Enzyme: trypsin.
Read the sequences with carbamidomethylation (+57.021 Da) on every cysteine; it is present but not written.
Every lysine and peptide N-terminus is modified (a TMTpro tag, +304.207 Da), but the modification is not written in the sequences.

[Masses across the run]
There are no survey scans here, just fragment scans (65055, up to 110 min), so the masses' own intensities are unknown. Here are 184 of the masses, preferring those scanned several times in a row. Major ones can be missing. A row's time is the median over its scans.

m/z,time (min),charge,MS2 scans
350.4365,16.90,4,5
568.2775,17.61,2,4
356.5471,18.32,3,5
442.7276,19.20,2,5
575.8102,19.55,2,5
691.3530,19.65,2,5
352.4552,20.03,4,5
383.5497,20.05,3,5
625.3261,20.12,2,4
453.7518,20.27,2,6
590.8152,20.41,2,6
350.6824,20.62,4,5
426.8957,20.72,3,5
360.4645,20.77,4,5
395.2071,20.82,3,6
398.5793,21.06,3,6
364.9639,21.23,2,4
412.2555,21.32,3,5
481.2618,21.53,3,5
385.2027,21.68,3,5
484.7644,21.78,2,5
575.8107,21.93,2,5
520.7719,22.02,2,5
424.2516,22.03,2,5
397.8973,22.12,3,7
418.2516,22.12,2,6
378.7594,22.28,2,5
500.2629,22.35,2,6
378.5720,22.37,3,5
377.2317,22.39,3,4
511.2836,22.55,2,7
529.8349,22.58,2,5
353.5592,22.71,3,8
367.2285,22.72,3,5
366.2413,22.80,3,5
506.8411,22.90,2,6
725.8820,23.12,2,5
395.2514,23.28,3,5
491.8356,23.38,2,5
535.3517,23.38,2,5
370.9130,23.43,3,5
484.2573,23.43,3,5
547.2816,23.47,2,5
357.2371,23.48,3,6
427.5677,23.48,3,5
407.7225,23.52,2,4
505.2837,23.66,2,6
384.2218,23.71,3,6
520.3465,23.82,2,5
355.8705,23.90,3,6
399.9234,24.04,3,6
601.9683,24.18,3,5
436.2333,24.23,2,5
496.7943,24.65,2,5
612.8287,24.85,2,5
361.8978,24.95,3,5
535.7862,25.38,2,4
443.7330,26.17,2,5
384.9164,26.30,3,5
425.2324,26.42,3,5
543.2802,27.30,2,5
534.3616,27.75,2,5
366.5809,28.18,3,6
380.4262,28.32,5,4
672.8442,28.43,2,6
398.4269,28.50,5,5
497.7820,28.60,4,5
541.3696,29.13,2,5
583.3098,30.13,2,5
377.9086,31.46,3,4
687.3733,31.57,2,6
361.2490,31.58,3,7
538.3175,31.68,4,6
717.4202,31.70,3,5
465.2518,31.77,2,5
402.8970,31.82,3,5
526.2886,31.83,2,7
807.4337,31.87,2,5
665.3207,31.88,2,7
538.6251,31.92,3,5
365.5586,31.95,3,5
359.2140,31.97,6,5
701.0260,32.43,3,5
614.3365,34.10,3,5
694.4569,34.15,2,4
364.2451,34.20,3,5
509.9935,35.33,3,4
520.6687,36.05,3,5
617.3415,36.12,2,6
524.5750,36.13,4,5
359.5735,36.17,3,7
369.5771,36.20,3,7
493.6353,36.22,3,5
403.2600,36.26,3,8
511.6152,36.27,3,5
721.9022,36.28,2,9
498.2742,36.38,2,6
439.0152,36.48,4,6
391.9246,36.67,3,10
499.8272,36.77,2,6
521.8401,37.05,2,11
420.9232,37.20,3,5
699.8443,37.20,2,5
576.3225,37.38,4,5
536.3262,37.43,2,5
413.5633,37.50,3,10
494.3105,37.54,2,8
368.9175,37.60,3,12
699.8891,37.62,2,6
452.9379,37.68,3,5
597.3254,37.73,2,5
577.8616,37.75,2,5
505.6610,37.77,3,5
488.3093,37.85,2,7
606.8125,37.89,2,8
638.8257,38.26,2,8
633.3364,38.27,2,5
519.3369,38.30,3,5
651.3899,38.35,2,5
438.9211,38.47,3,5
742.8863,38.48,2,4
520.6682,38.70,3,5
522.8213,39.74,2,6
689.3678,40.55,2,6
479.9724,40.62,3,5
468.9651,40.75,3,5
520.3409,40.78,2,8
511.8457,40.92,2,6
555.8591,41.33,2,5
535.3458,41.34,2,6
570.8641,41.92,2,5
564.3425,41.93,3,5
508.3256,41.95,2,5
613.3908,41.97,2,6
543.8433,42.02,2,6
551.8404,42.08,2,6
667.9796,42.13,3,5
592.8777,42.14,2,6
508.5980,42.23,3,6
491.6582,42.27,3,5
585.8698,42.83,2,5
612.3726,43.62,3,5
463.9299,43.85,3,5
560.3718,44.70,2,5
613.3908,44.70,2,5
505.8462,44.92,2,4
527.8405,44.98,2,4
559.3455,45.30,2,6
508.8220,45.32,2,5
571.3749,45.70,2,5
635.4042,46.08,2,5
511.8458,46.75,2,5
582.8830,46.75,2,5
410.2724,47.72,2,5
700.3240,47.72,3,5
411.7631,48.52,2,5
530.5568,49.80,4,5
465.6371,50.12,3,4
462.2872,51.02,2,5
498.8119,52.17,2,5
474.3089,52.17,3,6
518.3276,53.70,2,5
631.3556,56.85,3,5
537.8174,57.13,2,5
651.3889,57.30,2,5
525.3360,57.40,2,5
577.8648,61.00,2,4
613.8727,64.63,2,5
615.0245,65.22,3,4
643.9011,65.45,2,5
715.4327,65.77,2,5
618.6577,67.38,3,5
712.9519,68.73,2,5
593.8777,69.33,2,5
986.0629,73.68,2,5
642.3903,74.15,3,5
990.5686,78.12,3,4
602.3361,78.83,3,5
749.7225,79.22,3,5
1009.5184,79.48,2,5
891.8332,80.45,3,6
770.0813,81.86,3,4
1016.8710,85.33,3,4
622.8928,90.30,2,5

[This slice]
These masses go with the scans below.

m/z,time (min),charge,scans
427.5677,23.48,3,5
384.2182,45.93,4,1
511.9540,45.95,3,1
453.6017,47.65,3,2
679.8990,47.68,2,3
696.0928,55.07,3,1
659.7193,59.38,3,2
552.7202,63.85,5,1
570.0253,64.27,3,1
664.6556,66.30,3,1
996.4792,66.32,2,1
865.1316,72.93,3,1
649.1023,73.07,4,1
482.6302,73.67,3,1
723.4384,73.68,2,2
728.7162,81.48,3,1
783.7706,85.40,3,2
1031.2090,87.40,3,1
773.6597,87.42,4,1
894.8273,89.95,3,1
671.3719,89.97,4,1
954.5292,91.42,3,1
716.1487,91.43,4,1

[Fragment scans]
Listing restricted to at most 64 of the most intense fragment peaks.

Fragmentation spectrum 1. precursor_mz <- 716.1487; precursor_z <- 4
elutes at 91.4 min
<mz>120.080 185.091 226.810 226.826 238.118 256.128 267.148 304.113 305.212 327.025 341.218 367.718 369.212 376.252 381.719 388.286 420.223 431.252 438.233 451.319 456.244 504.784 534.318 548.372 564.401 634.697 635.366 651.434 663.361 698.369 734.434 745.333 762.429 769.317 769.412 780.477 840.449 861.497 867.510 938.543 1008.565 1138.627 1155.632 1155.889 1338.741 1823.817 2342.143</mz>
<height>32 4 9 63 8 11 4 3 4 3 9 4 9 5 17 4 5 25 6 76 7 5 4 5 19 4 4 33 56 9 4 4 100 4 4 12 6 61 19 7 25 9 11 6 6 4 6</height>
Leading candidate: ATGEVVFFPSAISLEAASESLK
Match confidence: confident, 99%
Peak labels: imm F 120.080; internal PS 185.091; internal PSA-H2O 238.118; internal PSA 256.128; internal SES 304.113; tag ion 305.212; internal PSAI 369.212; b1 376.252; y1 451.319; internal PSAIS 456.244; b3 534.318; y2 564.401; a4 635.366; y3 651.434; b4 663.361; a5 734.434; b5 762.429; y4 780.477; b6 861.497; y5 867.510; y6 938.543; b7 1008.565; y8 1138.627; b8 1155.632; y10 1338.741

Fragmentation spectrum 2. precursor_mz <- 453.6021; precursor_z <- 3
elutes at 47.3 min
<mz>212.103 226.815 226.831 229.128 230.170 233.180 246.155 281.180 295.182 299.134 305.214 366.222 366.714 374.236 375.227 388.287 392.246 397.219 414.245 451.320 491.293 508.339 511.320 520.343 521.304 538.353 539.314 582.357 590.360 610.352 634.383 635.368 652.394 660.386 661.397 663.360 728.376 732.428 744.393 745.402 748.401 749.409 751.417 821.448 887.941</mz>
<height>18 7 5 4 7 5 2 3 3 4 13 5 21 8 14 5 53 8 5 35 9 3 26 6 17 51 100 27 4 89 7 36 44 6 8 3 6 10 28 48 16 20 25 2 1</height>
Leading candidate: SFAPNSK
Match confidence: confident, 99%
Peak labels: internal PN 212.103; internal PNS 299.134; tag ion 305.214; y4-H2O^2+ 366.222; y4-NH3^2+ 366.714; y4^2+ 375.227; b1 392.246; y1 451.320; a2 511.320; y2-H2O 520.343; b2-H2O 521.304; y2 538.353; b2 539.314; a3 582.357; b3 610.352; y3-H2O 634.383; y3-NH3 635.368; y3 652.394; y4-NH3 732.428; b5 821.448

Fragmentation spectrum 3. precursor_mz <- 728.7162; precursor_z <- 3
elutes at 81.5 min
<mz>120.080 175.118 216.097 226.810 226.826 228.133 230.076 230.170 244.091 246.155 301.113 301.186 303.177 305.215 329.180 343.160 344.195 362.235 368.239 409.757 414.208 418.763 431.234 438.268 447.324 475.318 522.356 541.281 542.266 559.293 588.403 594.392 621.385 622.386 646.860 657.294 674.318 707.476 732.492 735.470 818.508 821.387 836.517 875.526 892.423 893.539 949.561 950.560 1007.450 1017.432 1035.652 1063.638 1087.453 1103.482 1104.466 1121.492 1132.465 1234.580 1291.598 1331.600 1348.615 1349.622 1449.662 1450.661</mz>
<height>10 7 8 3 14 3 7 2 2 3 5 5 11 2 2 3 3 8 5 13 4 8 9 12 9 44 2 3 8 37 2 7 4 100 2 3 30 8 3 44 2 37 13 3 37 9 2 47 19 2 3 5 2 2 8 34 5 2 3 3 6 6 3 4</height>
Leading candidate: GIFITGGINDAFDQQGAR
Match confidence: confident, 99%
Peak labels: imm F 120.080; y1 175.118; internal TGG 216.097; internal IN 228.133; internal ND 230.076; internal DQ 244.091; y2 246.155; internal NDA 301.113; y3 303.177; tag ion 305.215; internal ITGG 329.180; internal IND 343.160; b1 362.235; y4-NH3 414.208; y4 431.234; a2 447.324; b2 475.318; y5-NH3 542.266; y5 559.293; a3 594.392; b3 622.386; y6-NH3 657.294; y6 674.318; a4 707.476; b4 735.470; b5-H2O 818.508; y7 821.387; b5 836.517; b6-H2O 875.526; y8 892.423; b6 893.539; b7 950.560; y9 1007.450; a8 1035.652; b8 1063.638; y10-H2O 1103.482; y10-NH3 1104.466; y10 1121.492; y11 1234.580; y12 1291.598; y13-NH3 1331.600; y13 1348.615; y13 13C 1349.622; y14 1449.662; y14 13C 1450.661

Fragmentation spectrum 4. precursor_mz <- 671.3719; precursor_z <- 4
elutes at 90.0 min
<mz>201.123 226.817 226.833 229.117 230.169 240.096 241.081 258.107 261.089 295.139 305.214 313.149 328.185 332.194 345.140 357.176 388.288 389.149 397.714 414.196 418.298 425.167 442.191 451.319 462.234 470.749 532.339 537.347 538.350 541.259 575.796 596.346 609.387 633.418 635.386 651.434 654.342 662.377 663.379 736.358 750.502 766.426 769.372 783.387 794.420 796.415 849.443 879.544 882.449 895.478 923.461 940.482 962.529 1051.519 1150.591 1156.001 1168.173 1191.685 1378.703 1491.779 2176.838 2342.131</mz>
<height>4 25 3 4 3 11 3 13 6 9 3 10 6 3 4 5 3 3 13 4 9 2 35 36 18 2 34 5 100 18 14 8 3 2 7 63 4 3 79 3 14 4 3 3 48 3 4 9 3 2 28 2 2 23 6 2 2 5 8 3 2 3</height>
Leading candidate: INMMEQVLDIPSQEVISK
Match confidence: confident, 99%
Peak labels: internal IS 201.123; internal LD 229.117; internal EQ-H2O 240.096; internal EQ 258.107; internal ME 261.089; internal PSQ-H2O 295.139; tag ion 305.214; internal PSQ 313.149; internal VLD 328.185; internal SQE 345.140; internal EQV 357.176; internal MEQ 389.149; b1 418.298; internal PSQE 442.191; y1 451.319; b2 532.339; y2 538.350; internal PSQEV 541.259; y8^2+ 596.346; y3-H2O 633.418; a3 635.386; y3 651.434; internal PSQEVI 654.342; b3 663.379; y4 750.502; a4 766.426; b4 794.420; y5 879.544; b5 923.461; b6 1051.519; b7 1150.591; y8 1191.685; b9 1378.703; b10 1491.779

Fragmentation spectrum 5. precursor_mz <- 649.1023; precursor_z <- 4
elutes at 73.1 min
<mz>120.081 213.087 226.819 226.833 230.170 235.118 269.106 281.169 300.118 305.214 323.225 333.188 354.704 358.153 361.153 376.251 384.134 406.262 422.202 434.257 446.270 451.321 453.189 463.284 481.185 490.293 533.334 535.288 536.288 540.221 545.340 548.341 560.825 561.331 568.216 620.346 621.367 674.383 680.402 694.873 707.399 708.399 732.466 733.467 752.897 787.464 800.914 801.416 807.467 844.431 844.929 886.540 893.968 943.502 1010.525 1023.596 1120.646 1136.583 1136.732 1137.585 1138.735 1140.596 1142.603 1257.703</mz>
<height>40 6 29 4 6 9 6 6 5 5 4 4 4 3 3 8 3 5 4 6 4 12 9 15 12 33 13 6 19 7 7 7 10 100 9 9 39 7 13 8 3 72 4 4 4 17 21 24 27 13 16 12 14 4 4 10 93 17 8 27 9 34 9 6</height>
Leading candidate: ANAFVVSPDMHPHVIEVIGTR
Match confidence: confident, 99%
Peak labels: imm F 120.081; internal PD 213.087; internal HP 235.118; internal MH 269.106; internal SPD 300.118; tag ion 305.214; y3 333.188; b1 376.251; internal DMH 384.134; y4 446.270; internal PDMH 481.185; b2 490.293; a3 533.334; y5 545.340; y10^2+ 560.825; b3 561.331; y11-H2O^2+ 620.346; y6 674.383; a4 680.402; y12^2+ 694.873; b4 708.399; y7 787.464; y14^2+ 800.914; y14^2+ 13C 801.416; b5 807.467; y15^2+ 844.431; y15^2+ 13C 844.929; y8 886.540; y16^2+ 893.968; y17^2+ 943.502; y9 1023.596; y10 1120.646; y11 1257.703

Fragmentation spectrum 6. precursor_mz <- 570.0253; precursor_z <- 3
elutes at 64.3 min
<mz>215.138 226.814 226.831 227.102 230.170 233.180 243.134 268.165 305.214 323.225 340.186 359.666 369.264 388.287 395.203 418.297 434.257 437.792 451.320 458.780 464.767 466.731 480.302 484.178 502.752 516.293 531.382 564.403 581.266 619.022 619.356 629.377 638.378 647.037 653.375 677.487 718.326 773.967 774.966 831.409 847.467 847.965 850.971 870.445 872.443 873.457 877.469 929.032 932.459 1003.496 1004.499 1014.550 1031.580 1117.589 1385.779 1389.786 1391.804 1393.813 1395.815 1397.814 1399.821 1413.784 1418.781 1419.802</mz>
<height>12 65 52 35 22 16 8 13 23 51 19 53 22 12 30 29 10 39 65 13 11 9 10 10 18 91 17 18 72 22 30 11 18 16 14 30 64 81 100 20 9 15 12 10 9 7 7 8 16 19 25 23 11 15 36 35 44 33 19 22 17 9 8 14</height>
Leading candidate: LINRDDLIK
Match confidence: leaning, 75%
Could also be: IINRDDLIK - doubtful, 20%
Peak labels, assuming the first: tag ion 305.214; b1 418.297; y1 451.320; b5^2+ 458.780; b6^2+ 516.293; b2 531.382; y2 564.403; b8^2+ 629.377; y3 677.487; b6-NH3 1014.550; b6 1031.580

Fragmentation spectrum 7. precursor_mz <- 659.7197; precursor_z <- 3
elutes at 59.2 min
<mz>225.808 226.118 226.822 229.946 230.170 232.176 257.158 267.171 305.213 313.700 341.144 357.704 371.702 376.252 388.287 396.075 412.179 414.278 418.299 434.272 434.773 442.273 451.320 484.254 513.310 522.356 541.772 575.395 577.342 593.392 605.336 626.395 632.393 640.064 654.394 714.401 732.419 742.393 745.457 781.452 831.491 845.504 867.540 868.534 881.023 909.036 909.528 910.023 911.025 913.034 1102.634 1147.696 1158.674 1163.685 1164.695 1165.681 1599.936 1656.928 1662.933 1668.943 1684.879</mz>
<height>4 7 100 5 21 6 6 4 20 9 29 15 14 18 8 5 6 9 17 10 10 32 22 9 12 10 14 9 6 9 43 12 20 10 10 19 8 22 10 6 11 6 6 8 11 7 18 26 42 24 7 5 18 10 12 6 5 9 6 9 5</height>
Leading candidate: HALLQIQEM(+15.99)AAK
Match confidence: confident, 99%
Peak labels: b2^2+ 257.158; tag ion 305.213; b3^2+ 313.700; a1 414.278; b5^2+ 434.272; b5^2+ 13C 434.773; b1 442.273; y1 451.320; b2 513.310; y2 522.356; y3 593.392; b3 626.395; b5 867.540

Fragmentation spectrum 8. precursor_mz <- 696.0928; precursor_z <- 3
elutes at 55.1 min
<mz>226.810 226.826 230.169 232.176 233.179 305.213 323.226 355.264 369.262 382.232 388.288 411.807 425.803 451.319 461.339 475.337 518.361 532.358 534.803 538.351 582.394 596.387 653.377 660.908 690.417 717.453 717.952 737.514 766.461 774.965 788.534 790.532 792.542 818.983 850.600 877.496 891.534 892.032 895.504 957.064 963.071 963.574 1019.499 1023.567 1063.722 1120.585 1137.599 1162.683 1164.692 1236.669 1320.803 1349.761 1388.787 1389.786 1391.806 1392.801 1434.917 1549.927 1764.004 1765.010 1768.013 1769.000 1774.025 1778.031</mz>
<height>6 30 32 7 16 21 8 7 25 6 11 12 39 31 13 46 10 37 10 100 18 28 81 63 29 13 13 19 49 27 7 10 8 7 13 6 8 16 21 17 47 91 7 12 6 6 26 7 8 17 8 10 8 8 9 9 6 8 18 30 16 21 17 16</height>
Leading candidate: KLVNQEIDSK
Match confidence: confident, 99%
Peak labels: tag ion 305.213; b1^2+ 369.262; b2^2+ 425.803; y1 451.319; b3^2+ 475.337; b4^2+ 532.358; y2 538.351; b5^2+ 596.387; y3 653.377; b6^2+ 660.908; prec-NH3^3+ 690.417; b7^2+ 717.453; b7^2+ 13C 717.952; b1 737.514; y4 766.461; b8^2+ 774.965; b2 850.600; y5-H2O 877.496; y5 895.504; y6 1023.567; y7-NH3 1120.585; y7 1137.599; y8 1236.669; b6 1320.803; y9 1349.761

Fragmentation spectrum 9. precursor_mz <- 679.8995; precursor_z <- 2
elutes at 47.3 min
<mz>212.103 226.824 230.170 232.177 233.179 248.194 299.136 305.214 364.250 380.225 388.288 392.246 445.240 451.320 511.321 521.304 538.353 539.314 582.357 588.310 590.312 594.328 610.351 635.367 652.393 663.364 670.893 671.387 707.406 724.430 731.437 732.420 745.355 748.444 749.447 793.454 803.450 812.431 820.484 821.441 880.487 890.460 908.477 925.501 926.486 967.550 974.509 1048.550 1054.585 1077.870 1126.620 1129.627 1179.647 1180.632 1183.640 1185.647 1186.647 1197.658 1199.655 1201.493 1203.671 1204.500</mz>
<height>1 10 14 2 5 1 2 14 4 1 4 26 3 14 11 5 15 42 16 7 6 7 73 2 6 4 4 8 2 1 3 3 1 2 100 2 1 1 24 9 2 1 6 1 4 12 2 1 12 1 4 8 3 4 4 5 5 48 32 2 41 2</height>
The same neutral mass as scan 2, in a different charge state and at about the same time. The peaks in common include scan 2's b1, b2, b3, b5, y1, y2 and y3.
Leading candidate: SFAPNSK
Match confidence: confident, 99%
Peak labels: internal PN 212.103; internal PNS 299.136; tag ion 305.214; a1 364.250; b1 392.246; y1 451.320; a2 511.321; b2-H2O 521.304; y2 538.353; b2 539.314; a3 582.357; b3 610.351; y3-NH3 635.367; y3 652.393; prec-H2O^2+ 670.893; prec-NH3^2+ 671.387; b4 707.406; y4-H2O 731.437; y4-NH3 732.420; y4 749.447; a5 793.454; y5 820.484; b5 821.441; a6 880.487; b6-H2O 890.460; b6 908.477; y6 967.550

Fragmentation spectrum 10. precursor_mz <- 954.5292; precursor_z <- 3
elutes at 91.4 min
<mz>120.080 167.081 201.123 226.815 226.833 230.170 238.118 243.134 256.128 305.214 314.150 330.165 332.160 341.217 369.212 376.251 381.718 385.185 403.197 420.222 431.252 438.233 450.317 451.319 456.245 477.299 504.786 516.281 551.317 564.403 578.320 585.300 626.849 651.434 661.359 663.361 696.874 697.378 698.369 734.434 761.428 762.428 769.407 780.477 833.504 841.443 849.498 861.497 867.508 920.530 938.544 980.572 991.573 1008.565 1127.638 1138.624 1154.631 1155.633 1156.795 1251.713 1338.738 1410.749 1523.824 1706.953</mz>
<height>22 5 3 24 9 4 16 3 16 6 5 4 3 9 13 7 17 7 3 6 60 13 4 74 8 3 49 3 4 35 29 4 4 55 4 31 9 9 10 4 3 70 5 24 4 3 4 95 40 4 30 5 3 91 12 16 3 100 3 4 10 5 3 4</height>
Same neutral mass as scan 1, at another charge and at about the same time. The peaks in common include that scan's y1, y2, y3, y4, y5, y6, y8 and y10.
Leading candidate: ATGEVVFFPSAISLEAASESLK
Match confidence: confident, 99%
Peak labels: imm F 120.080; internal IS 201.123; internal PSA-H2O 238.118; internal LE 243.134; internal PSA 256.128; tag ion 305.214; internal FPS-H2O 314.150; internal SLE 330.165; internal FPS 332.160; internal PSAI 369.212; b1 376.251; internal FPSA 403.197; y1 451.319; internal PSAIS 456.245; b2 477.299; y2 564.403; y3 651.434; y10-NH3^2+ 661.359; b4 663.361; a5 734.434; b5 762.428; y4 780.477; a6 833.504; y5-H2O 849.498; b6 861.497; y5 867.508; y6-H2O 920.530; y6 938.544; a7 980.572; y7-H2O 991.573; b7 1008.565; a8 1127.638; y8 1138.624; b8 1155.633; y9 1251.713; y10 1338.738; b11 1410.749; y14 1706.953

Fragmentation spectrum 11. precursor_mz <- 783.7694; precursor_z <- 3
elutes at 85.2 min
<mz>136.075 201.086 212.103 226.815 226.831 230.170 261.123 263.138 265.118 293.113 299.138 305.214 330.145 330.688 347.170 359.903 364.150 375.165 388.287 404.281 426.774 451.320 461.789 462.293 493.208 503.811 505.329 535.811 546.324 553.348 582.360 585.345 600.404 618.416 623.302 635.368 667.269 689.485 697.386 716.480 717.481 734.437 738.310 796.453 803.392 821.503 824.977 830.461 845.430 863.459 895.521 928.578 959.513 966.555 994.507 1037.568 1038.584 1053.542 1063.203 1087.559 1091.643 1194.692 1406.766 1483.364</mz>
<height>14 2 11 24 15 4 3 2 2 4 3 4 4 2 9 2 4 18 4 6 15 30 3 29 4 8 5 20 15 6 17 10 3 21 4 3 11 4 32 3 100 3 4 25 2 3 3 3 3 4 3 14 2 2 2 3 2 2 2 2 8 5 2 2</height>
Leading candidate: VTLVPNYYEAVVN(+0.98)MK
Match confidence: confident, 99%
Peak labels: imm Y 136.075; internal EA 201.086; internal PN 212.103; internal YE-CO 265.118; internal YE 293.113; tag ion 305.214; internal YEA 364.150; internal PNY 375.165; b1 404.281; y1 451.320; b2 505.329; y2 582.360; b3-H2O 600.404; b3 618.416; internal PNYYE 667.269; a4 689.485; y3 697.386; b4 717.481; internal PNYYEA 738.310; y4 796.453; y5 895.521; b6 928.578; y6 966.555; b7 1091.643

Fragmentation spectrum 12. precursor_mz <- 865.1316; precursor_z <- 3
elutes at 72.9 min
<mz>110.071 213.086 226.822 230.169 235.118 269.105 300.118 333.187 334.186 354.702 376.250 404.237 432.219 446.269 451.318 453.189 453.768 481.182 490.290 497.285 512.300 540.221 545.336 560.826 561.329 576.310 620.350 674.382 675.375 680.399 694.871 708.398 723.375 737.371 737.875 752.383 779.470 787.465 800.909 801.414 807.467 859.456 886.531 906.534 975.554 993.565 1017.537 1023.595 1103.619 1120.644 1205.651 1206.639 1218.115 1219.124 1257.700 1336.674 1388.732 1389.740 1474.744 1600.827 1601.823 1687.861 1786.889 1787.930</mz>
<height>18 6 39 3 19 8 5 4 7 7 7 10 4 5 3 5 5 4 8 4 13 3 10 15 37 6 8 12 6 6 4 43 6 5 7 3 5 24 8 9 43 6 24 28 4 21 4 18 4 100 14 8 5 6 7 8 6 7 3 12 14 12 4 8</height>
Same neutral mass as scan 5, at another charge and at about the same time. The peaks in common include that scan's y7, y8, y9, y10, y10^2+, y11, y12^2+ and y14^2+.
Leading candidate: ANAFVVSPDMHPHVIEVIGTR
Match confidence: confident, 99%
Peak labels: imm H 110.071; internal PD 213.086; internal HP 235.118; internal MH 269.105; internal SPD 300.118; y3 333.187; internal PHV 334.186; b1 376.250; internal NAFV 432.219; y4 446.269; internal PDMH 481.182; b2 490.290; y9^2+ 512.300; y5 545.336; y10^2+ 560.826; b3 561.329; internal PHVIE 576.310; y11-H2O^2+ 620.350; y6 674.382; internal PHVIEV 675.375; a4 680.399; y12^2+ 694.871; b4 708.398; b11^2+ 737.371; b11^2+ 13C 737.875; y13^2+ 752.383; a5 779.470; y7 787.465; y14^2+ 800.909; y14^2+ 13C 801.414; b5 807.467; prec-NH3^3+ 859.456; y8 886.531; b6 906.534; b7-H2O 975.554; b7 993.565; y9 1023.595; y10-NH3 1103.619; y10 1120.644; b9 1205.651; y11 1257.700; b10 1336.674; y12 1388.732; y12 13C 1389.740; y14 1600.827; y14 13C 1601.823; y15 1687.861

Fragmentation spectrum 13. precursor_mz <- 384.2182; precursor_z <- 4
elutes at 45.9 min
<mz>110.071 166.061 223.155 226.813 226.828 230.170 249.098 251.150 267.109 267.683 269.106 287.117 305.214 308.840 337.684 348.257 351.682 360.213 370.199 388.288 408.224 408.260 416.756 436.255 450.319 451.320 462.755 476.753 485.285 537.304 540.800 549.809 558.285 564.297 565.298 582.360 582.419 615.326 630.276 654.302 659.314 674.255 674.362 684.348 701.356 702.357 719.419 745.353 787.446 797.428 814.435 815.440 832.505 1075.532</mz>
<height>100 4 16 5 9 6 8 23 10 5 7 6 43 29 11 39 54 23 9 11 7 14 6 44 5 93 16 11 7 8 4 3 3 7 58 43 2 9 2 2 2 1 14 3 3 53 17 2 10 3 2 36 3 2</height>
Leading candidate: MEHLHMK
Match confidence: confident, 99%
Peak labels: imm H 110.071; internal HL-CO 223.155; internal EH-H2O 249.098; internal HL 251.150; internal EH 267.109; internal HM 269.106; tag ion 305.214; b3^2+ 351.682; y3^2+ 360.213; b4^2+ 408.224; a1 408.260; y4^2+ 416.756; b1 436.255; y1 451.320; b5^2+ 476.753; y5^2+ 485.285; a2 537.304; y6-H2O^2+ 540.800; y6^2+ 549.809; b2 565.298; y2 582.360; a3 674.362; b3-H2O 684.348; b3 702.357; y3 719.419; a4 787.446; b4-H2O 797.428; b4 815.440; y4 832.505

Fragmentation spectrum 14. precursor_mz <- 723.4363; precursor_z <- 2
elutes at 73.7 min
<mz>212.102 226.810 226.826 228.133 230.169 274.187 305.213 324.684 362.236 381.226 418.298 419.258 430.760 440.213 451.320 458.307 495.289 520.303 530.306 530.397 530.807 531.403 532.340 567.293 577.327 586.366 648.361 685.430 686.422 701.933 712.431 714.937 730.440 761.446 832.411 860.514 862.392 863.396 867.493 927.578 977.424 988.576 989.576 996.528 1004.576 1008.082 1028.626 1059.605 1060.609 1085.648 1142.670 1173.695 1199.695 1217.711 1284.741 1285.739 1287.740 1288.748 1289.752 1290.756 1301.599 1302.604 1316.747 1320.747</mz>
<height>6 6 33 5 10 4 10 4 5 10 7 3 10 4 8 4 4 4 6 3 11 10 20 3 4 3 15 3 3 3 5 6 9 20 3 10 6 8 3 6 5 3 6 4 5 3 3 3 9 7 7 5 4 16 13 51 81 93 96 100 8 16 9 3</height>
Leading candidate: GGTGALVQALVR
Match confidence: fairly confident, 90%
Peak labels: y2 274.187; tag ion 305.213; b1 362.236; b2 419.258; y4 458.307; b3 520.303; b4 577.327; y5 586.366; b5 648.361; y6 685.430; b6 761.446; b7 860.514; b8 988.576; b9 1059.605

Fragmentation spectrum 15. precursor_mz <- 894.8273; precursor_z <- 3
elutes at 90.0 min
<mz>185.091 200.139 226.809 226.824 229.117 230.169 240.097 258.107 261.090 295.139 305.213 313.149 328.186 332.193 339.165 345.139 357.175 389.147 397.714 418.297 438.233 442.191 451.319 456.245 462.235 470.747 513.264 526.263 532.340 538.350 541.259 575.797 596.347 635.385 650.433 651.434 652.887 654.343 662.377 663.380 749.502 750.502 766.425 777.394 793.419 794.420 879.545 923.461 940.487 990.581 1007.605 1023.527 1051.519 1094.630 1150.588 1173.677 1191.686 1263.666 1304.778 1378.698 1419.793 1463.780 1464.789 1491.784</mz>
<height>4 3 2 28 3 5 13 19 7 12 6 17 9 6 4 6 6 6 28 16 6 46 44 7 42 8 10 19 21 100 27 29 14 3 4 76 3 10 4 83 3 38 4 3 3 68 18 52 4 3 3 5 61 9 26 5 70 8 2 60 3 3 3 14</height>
Same neutral mass as scan 4, in a different charge state and at about the same time. Recurring here: that scan's b10, y1, y2, y3, y4, y5, y8 and y8^2+.
Leading candidate: INMMEQVLDIPSQEVISK
Match confidence: confident, 99%
Peak labels: internal PS 185.091; internal LD 229.117; internal EQ-H2O 240.097; internal EQ 258.107; internal ME 261.090; internal PSQ-H2O 295.139; tag ion 305.213; internal PSQ 313.149; internal VLD 328.186; internal EQV-H2O 339.165; internal SQE 345.139; internal EQV 357.175; internal MEQ 389.147; b1 418.297; internal PSQE 442.191; y1 451.319; internal QVLD 456.245; b2 532.340; y2 538.350; internal PSQEV 541.259; y8^2+ 596.347; a3 635.385; y3 651.434; y9^2+ 652.887; internal PSQEVI 654.343; b3 663.380; y4 750.502; a4 766.425; b4-NH3 777.394; b4 794.420; y5 879.545; b5 923.461; y6-NH3 990.581; y6 1007.605; a6 1023.527; b6 1051.519; y7 1094.630; b7 1150.588; y8-H2O 1173.677; y8 1191.686; b8 1263.666; y9 1304.778; b9 1378.698; y10 1419.793; a10 1463.780; a10 13C 1464.789; b10 1491.784

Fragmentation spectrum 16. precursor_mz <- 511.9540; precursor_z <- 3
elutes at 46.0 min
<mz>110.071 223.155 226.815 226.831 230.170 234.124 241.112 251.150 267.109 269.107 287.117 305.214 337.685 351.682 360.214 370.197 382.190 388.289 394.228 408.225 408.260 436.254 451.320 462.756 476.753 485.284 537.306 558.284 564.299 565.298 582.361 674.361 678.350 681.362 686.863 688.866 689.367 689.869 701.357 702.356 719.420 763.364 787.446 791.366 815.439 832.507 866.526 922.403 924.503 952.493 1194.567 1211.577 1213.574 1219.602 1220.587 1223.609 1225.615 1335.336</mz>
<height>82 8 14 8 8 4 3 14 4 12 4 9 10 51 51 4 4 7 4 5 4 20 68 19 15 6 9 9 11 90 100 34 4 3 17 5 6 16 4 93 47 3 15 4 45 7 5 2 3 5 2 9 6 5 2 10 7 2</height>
Same neutral mass as scan 13, in a different charge state and at about the same time. The peaks in common include that scan's b4^2+, b5^2+, y1, y2, y3, y3^2+, y4 and y5^2+.
Leading candidate: MEHLHMK
Match confidence: confident, 99%
Peak labels: imm H 110.071; internal HL-CO 223.155; internal HM-CO 241.112; internal HL 251.150; internal EH 267.109; internal HM 269.107; tag ion 305.214; b3^2+ 351.682; y3^2+ 360.214; internal LHM 382.190; b4^2+ 408.225; a1 408.260; b1 436.254; y1 451.320; b5^2+ 476.753; y5^2+ 485.284; a2 537.306; b2 565.298; y2 582.361; a3 674.361; b3 702.356; y3 719.420; a4 787.446; b4 815.439; y4 832.507; a5 924.503; b5 952.493

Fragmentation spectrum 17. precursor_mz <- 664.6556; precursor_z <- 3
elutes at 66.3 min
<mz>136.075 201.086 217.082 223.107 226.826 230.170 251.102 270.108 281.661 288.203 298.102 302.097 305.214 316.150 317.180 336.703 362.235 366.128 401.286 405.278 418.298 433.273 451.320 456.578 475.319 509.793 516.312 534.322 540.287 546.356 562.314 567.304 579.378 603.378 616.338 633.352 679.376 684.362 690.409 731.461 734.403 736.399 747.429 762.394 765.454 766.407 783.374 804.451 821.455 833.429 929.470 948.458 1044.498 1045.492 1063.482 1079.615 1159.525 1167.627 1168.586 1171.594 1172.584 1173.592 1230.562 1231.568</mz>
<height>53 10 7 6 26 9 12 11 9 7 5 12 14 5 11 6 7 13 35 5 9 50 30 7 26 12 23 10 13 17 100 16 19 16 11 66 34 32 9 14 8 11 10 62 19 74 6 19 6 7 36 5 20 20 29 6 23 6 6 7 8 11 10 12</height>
Leading candidate: QEAEADDYSYDLLR
Match confidence: confident, 99%
Peak labels: imm Y 136.075; internal EA 201.086; internal YS-CO 223.107; internal YS 251.102; y2 288.203; internal ADD 302.097; tag ion 305.214; internal DYS 366.128; y3 401.286; a1 405.278; b1 433.273; y4 516.312; a2 534.322; b2 562.314; b3 633.352; y5 679.376; a4 734.403; b4 762.394; y6 766.407; b5 833.429; y7 929.470; b6 948.458; y8 1044.498; y8 13C 1045.492; b7 1063.482; y9 1159.525; y10 1230.562; y10 13C 1231.568
Apparently also in the isolation window: GLAGSGGPDGITGPHSNIWQK, charge 4, m/z 665.11; its peaks: y1 451.320; b2 475.319; b3 546.356; y2 579.378; b4 603.378; b5 690.409; b6 747.429; y3 765.454; b7 804.451; y6 1079.615

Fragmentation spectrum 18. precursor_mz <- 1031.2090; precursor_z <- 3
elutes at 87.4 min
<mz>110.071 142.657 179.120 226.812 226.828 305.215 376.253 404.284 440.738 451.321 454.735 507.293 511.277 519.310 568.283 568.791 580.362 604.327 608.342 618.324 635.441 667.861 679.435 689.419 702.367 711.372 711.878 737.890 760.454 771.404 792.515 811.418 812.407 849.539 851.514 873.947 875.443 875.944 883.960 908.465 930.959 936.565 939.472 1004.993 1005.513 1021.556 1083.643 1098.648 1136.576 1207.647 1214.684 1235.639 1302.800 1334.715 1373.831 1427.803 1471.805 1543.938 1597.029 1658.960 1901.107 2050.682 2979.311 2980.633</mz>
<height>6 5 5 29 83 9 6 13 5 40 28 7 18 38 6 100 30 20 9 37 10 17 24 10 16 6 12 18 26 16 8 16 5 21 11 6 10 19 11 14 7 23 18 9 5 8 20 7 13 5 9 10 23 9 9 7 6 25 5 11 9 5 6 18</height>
Leading candidate: AMTYHLDVVSAEQQMFSGLVEK
Match confidence: confident, 99%
Peak labels: imm H 110.071; tag ion 305.215; b1 376.253; y1 451.321; b5^2+ 454.735; b2 507.293; b6^2+ 511.277; b7^2+ 568.791; y2 580.362; b3 608.342; b8^2+ 618.324; b9^2+ 667.861; y3 679.435; b10-H2O^2+ 702.367; b10^2+ 711.372; b11-H2O^2+ 737.890; b4 771.404; y4 792.515; b12^2+ 811.418; y5 849.539; b13^2+ 875.443; b13^2+ 13C 875.944; b5 908.465; b14-NH3^2+ 930.959; y6 936.565; b14^2+ 939.472; b15^2+ 1004.993; b6 1021.556; y7 1083.643; b7 1136.576; a8 1207.647; y8 1214.684; b8 1235.639; b9 1334.715

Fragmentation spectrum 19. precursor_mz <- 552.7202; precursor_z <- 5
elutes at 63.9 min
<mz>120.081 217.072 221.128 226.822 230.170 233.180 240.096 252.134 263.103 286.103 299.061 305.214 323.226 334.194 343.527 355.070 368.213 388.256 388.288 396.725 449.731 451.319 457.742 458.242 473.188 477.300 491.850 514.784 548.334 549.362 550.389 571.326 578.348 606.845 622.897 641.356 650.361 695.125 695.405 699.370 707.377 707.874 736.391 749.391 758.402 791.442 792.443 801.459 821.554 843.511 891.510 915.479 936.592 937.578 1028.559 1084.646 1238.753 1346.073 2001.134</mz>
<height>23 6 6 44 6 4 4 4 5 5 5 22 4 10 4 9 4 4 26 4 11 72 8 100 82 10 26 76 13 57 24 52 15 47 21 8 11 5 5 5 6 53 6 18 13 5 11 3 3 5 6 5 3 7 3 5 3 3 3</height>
Leading candidate: RAMHDIIASDTFDKVK
Match confidence: confident, 99%
Peak labels: imm F 120.081; internal FD 263.103; tag ion 305.214; b6^3+ 343.527; b5-NH3^2+ 449.731; y1 451.319; b5^2+ 458.242; y3^2+ 491.850; b6^2+ 514.784; internal DK 548.334; y4^2+ 549.362; y2 550.389; b7^2+ 571.326; b8^2+ 606.845; y5^2+ 622.897; b9-H2O^2+ 641.356; b9^2+ 650.361; internal FDK 695.405; b10^2+ 707.874; b11-H2O^2+ 749.391; b11^2+ 758.402; y9-NH3^2+ 801.459; b5 915.479; b6 1028.559

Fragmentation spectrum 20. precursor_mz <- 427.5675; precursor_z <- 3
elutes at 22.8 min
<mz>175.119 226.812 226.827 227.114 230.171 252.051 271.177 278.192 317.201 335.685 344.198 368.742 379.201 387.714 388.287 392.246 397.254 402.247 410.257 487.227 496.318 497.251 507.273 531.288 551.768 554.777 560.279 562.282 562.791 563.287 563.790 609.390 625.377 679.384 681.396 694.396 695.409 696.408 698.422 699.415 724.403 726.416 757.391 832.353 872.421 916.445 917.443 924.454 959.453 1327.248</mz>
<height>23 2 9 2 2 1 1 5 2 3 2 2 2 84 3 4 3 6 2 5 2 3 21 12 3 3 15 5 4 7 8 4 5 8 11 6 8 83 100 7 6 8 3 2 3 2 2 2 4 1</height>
Leading candidate: SDSRENLR
Match confidence: confident, 99%
Peak labels: y1 175.119; y2-NH3 271.177; y5-NH3^2+ 335.685; y5^2+ 344.198; y6-NH3^2+ 379.201; y6^2+ 387.714; b1 392.246; y3 402.247; internal SREN 487.227; b6^2+ 497.251; b2 507.273; y4 531.288; y6-NH3 757.391; y7-NH3 872.421

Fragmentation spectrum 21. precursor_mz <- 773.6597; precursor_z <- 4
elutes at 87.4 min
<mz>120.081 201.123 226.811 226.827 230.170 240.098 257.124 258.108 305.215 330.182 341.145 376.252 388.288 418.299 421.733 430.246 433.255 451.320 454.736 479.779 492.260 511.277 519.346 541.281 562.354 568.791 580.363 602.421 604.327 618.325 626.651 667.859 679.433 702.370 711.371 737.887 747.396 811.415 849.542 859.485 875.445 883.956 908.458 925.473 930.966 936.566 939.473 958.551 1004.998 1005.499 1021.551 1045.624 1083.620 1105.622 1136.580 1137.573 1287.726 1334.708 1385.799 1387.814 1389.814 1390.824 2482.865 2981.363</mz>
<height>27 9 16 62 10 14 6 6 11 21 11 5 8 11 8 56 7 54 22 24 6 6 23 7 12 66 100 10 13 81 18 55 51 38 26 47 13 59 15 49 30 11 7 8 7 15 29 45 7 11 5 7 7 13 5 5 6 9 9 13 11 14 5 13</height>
Same neutral mass as scan 18, at another charge and at about the same time. The peaks in common include that scan's b13^2+, b14^2+, b15^2+, y1, y2, y3, y5 and y6.
Leading candidate: AMTYHLDVVSAEQQMFSGLVEK
Match confidence: confident, 99%
Peak labels: imm F 120.081; internal EQ-H2O 240.098; internal QQ 257.124; internal EQ 258.108; tag ion 305.215; b1 376.252; y1 451.320; b5^2+ 454.736; b6^2+ 511.277; y2-H2O 562.354; b7^2+ 568.791; y2 580.363; b8^2+ 618.325; b9^2+ 667.859; y3 679.433; b10-H2O^2+ 702.370; b10^2+ 711.371; b11-H2O^2+ 737.887; b12^2+ 811.415; y5 849.542; b13^2+ 875.445; b5 908.458; b14-NH3^2+ 930.966; y6 936.566; b14^2+ 939.473; b15^2+ 1004.998; b15^2+ 13C 1005.499; b6 1021.551; b7 1136.580; b7 13C 1137.573; b9 1334.708

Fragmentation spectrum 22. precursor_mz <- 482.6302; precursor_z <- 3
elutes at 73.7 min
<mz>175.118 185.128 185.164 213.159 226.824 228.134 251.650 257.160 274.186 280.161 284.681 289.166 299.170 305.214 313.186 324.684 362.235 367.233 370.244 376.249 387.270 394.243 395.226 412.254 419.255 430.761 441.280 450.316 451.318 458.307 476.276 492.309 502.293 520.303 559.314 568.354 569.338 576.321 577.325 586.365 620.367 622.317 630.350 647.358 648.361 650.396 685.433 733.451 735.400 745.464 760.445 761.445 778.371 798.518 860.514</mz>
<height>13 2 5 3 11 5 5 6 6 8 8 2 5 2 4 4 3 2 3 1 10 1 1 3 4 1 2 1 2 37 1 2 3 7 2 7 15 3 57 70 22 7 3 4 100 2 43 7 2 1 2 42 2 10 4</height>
The same neutral mass as scan 14, in a different charge state and at about the same time. Recurring here: scan 14's b4, b5, b6, b7, y2, y4, y5 and y6.
Leading candidate: GGTGALVQALVR
Match confidence: confident, 99%
Peak labels: y1 175.118; internal AL 185.128; internal LV-CO 185.164; internal LV 213.159; internal VQ 228.134; y2-NH3 257.160; y2 274.186; internal VQA 299.170; tag ion 305.214; internal QAL 313.186; b1 362.235; y3-NH3 370.244; y3 387.270; internal ALVQ 412.254; b2 419.255; y4-NH3 441.280; y4 458.307; a3 492.309; b3-H2O 502.293; b3 520.303; b4-H2O 559.314; y5-NH3 569.338; b4 577.325; y5 586.365; a5 620.367; b5-H2O 630.350; b5 648.361; y6 685.433; a6 733.451; b6 761.445; y7 798.518; b7 860.514

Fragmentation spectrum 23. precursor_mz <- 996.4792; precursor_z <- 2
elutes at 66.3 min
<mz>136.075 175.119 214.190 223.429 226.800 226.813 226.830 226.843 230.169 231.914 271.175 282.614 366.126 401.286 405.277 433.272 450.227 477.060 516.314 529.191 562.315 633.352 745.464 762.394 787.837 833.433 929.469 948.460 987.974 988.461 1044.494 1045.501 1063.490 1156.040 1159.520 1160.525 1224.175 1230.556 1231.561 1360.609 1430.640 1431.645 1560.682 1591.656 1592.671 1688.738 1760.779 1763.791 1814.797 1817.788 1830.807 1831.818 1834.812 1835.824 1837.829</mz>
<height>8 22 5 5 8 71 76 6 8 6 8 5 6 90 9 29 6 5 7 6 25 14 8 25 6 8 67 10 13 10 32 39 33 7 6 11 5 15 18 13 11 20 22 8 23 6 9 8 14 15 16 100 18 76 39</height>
The same neutral mass as scan 17, at another charge and at about the same time. The peaks in common include scan 17's b6, b7, y3, y4, y7, y8, y9 and y10.
Leading candidate: QEAEADDYSYDLLR
Match confidence: confident, 99%
Peak labels: imm Y 136.075; y1 175.119; y2-NH3 271.175; internal DYS 366.126; y3 401.286; a1 405.277; b1 433.272; y4 516.314; internal DYSY 529.191; b2 562.315; b3 633.352; b4 762.394; b5 833.433; y7 929.469; b6 948.460; prec-NH3^2+ 987.974; y8 1044.494; y8 13C 1045.501; b7 1063.490; y9 1159.520; y10 1230.556; y10 13C 1231.561; y12 1430.640; b11 1591.656

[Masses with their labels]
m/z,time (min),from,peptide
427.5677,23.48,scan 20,SDSRENLR
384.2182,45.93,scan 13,MEHLHMK
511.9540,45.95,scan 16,MEHLHMK
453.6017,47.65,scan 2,SFAPNSK
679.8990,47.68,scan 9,SFAPNSK
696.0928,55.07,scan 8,KLVNQEIDSK
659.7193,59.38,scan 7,HALLQIQEM(+15.99)AAK
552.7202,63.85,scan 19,RAMHDIIASDTFDKVK
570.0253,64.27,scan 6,LINRDDLIK (I or L uncertain)
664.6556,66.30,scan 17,QEAEADDYSYDLLR
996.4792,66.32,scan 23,QEAEADDYSYDLLR
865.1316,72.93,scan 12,ANAFVVSPDMHPHVIEVIGTR
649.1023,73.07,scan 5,ANAFVVSPDMHPHVIEVIGTR
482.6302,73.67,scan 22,GGTGALVQALVR
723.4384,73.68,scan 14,GGTGALVQALVR
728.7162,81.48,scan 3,GIFITGGINDAFDQQGAR
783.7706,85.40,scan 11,VTLVPNYYEAVVN(+0.98)MK
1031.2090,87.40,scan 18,AMTYHLDVVSAEQQMFSGLVEK
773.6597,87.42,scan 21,AMTYHLDVVSAEQQMFSGLVEK
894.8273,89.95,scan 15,INMMEQVLDIPSQEVISK
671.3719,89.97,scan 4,INMMEQVLDIPSQEVISK
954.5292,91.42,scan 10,ATGEVVFFPSAISLEAASESLK
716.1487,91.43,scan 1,ATGEVVFFPSAISLEAASESLK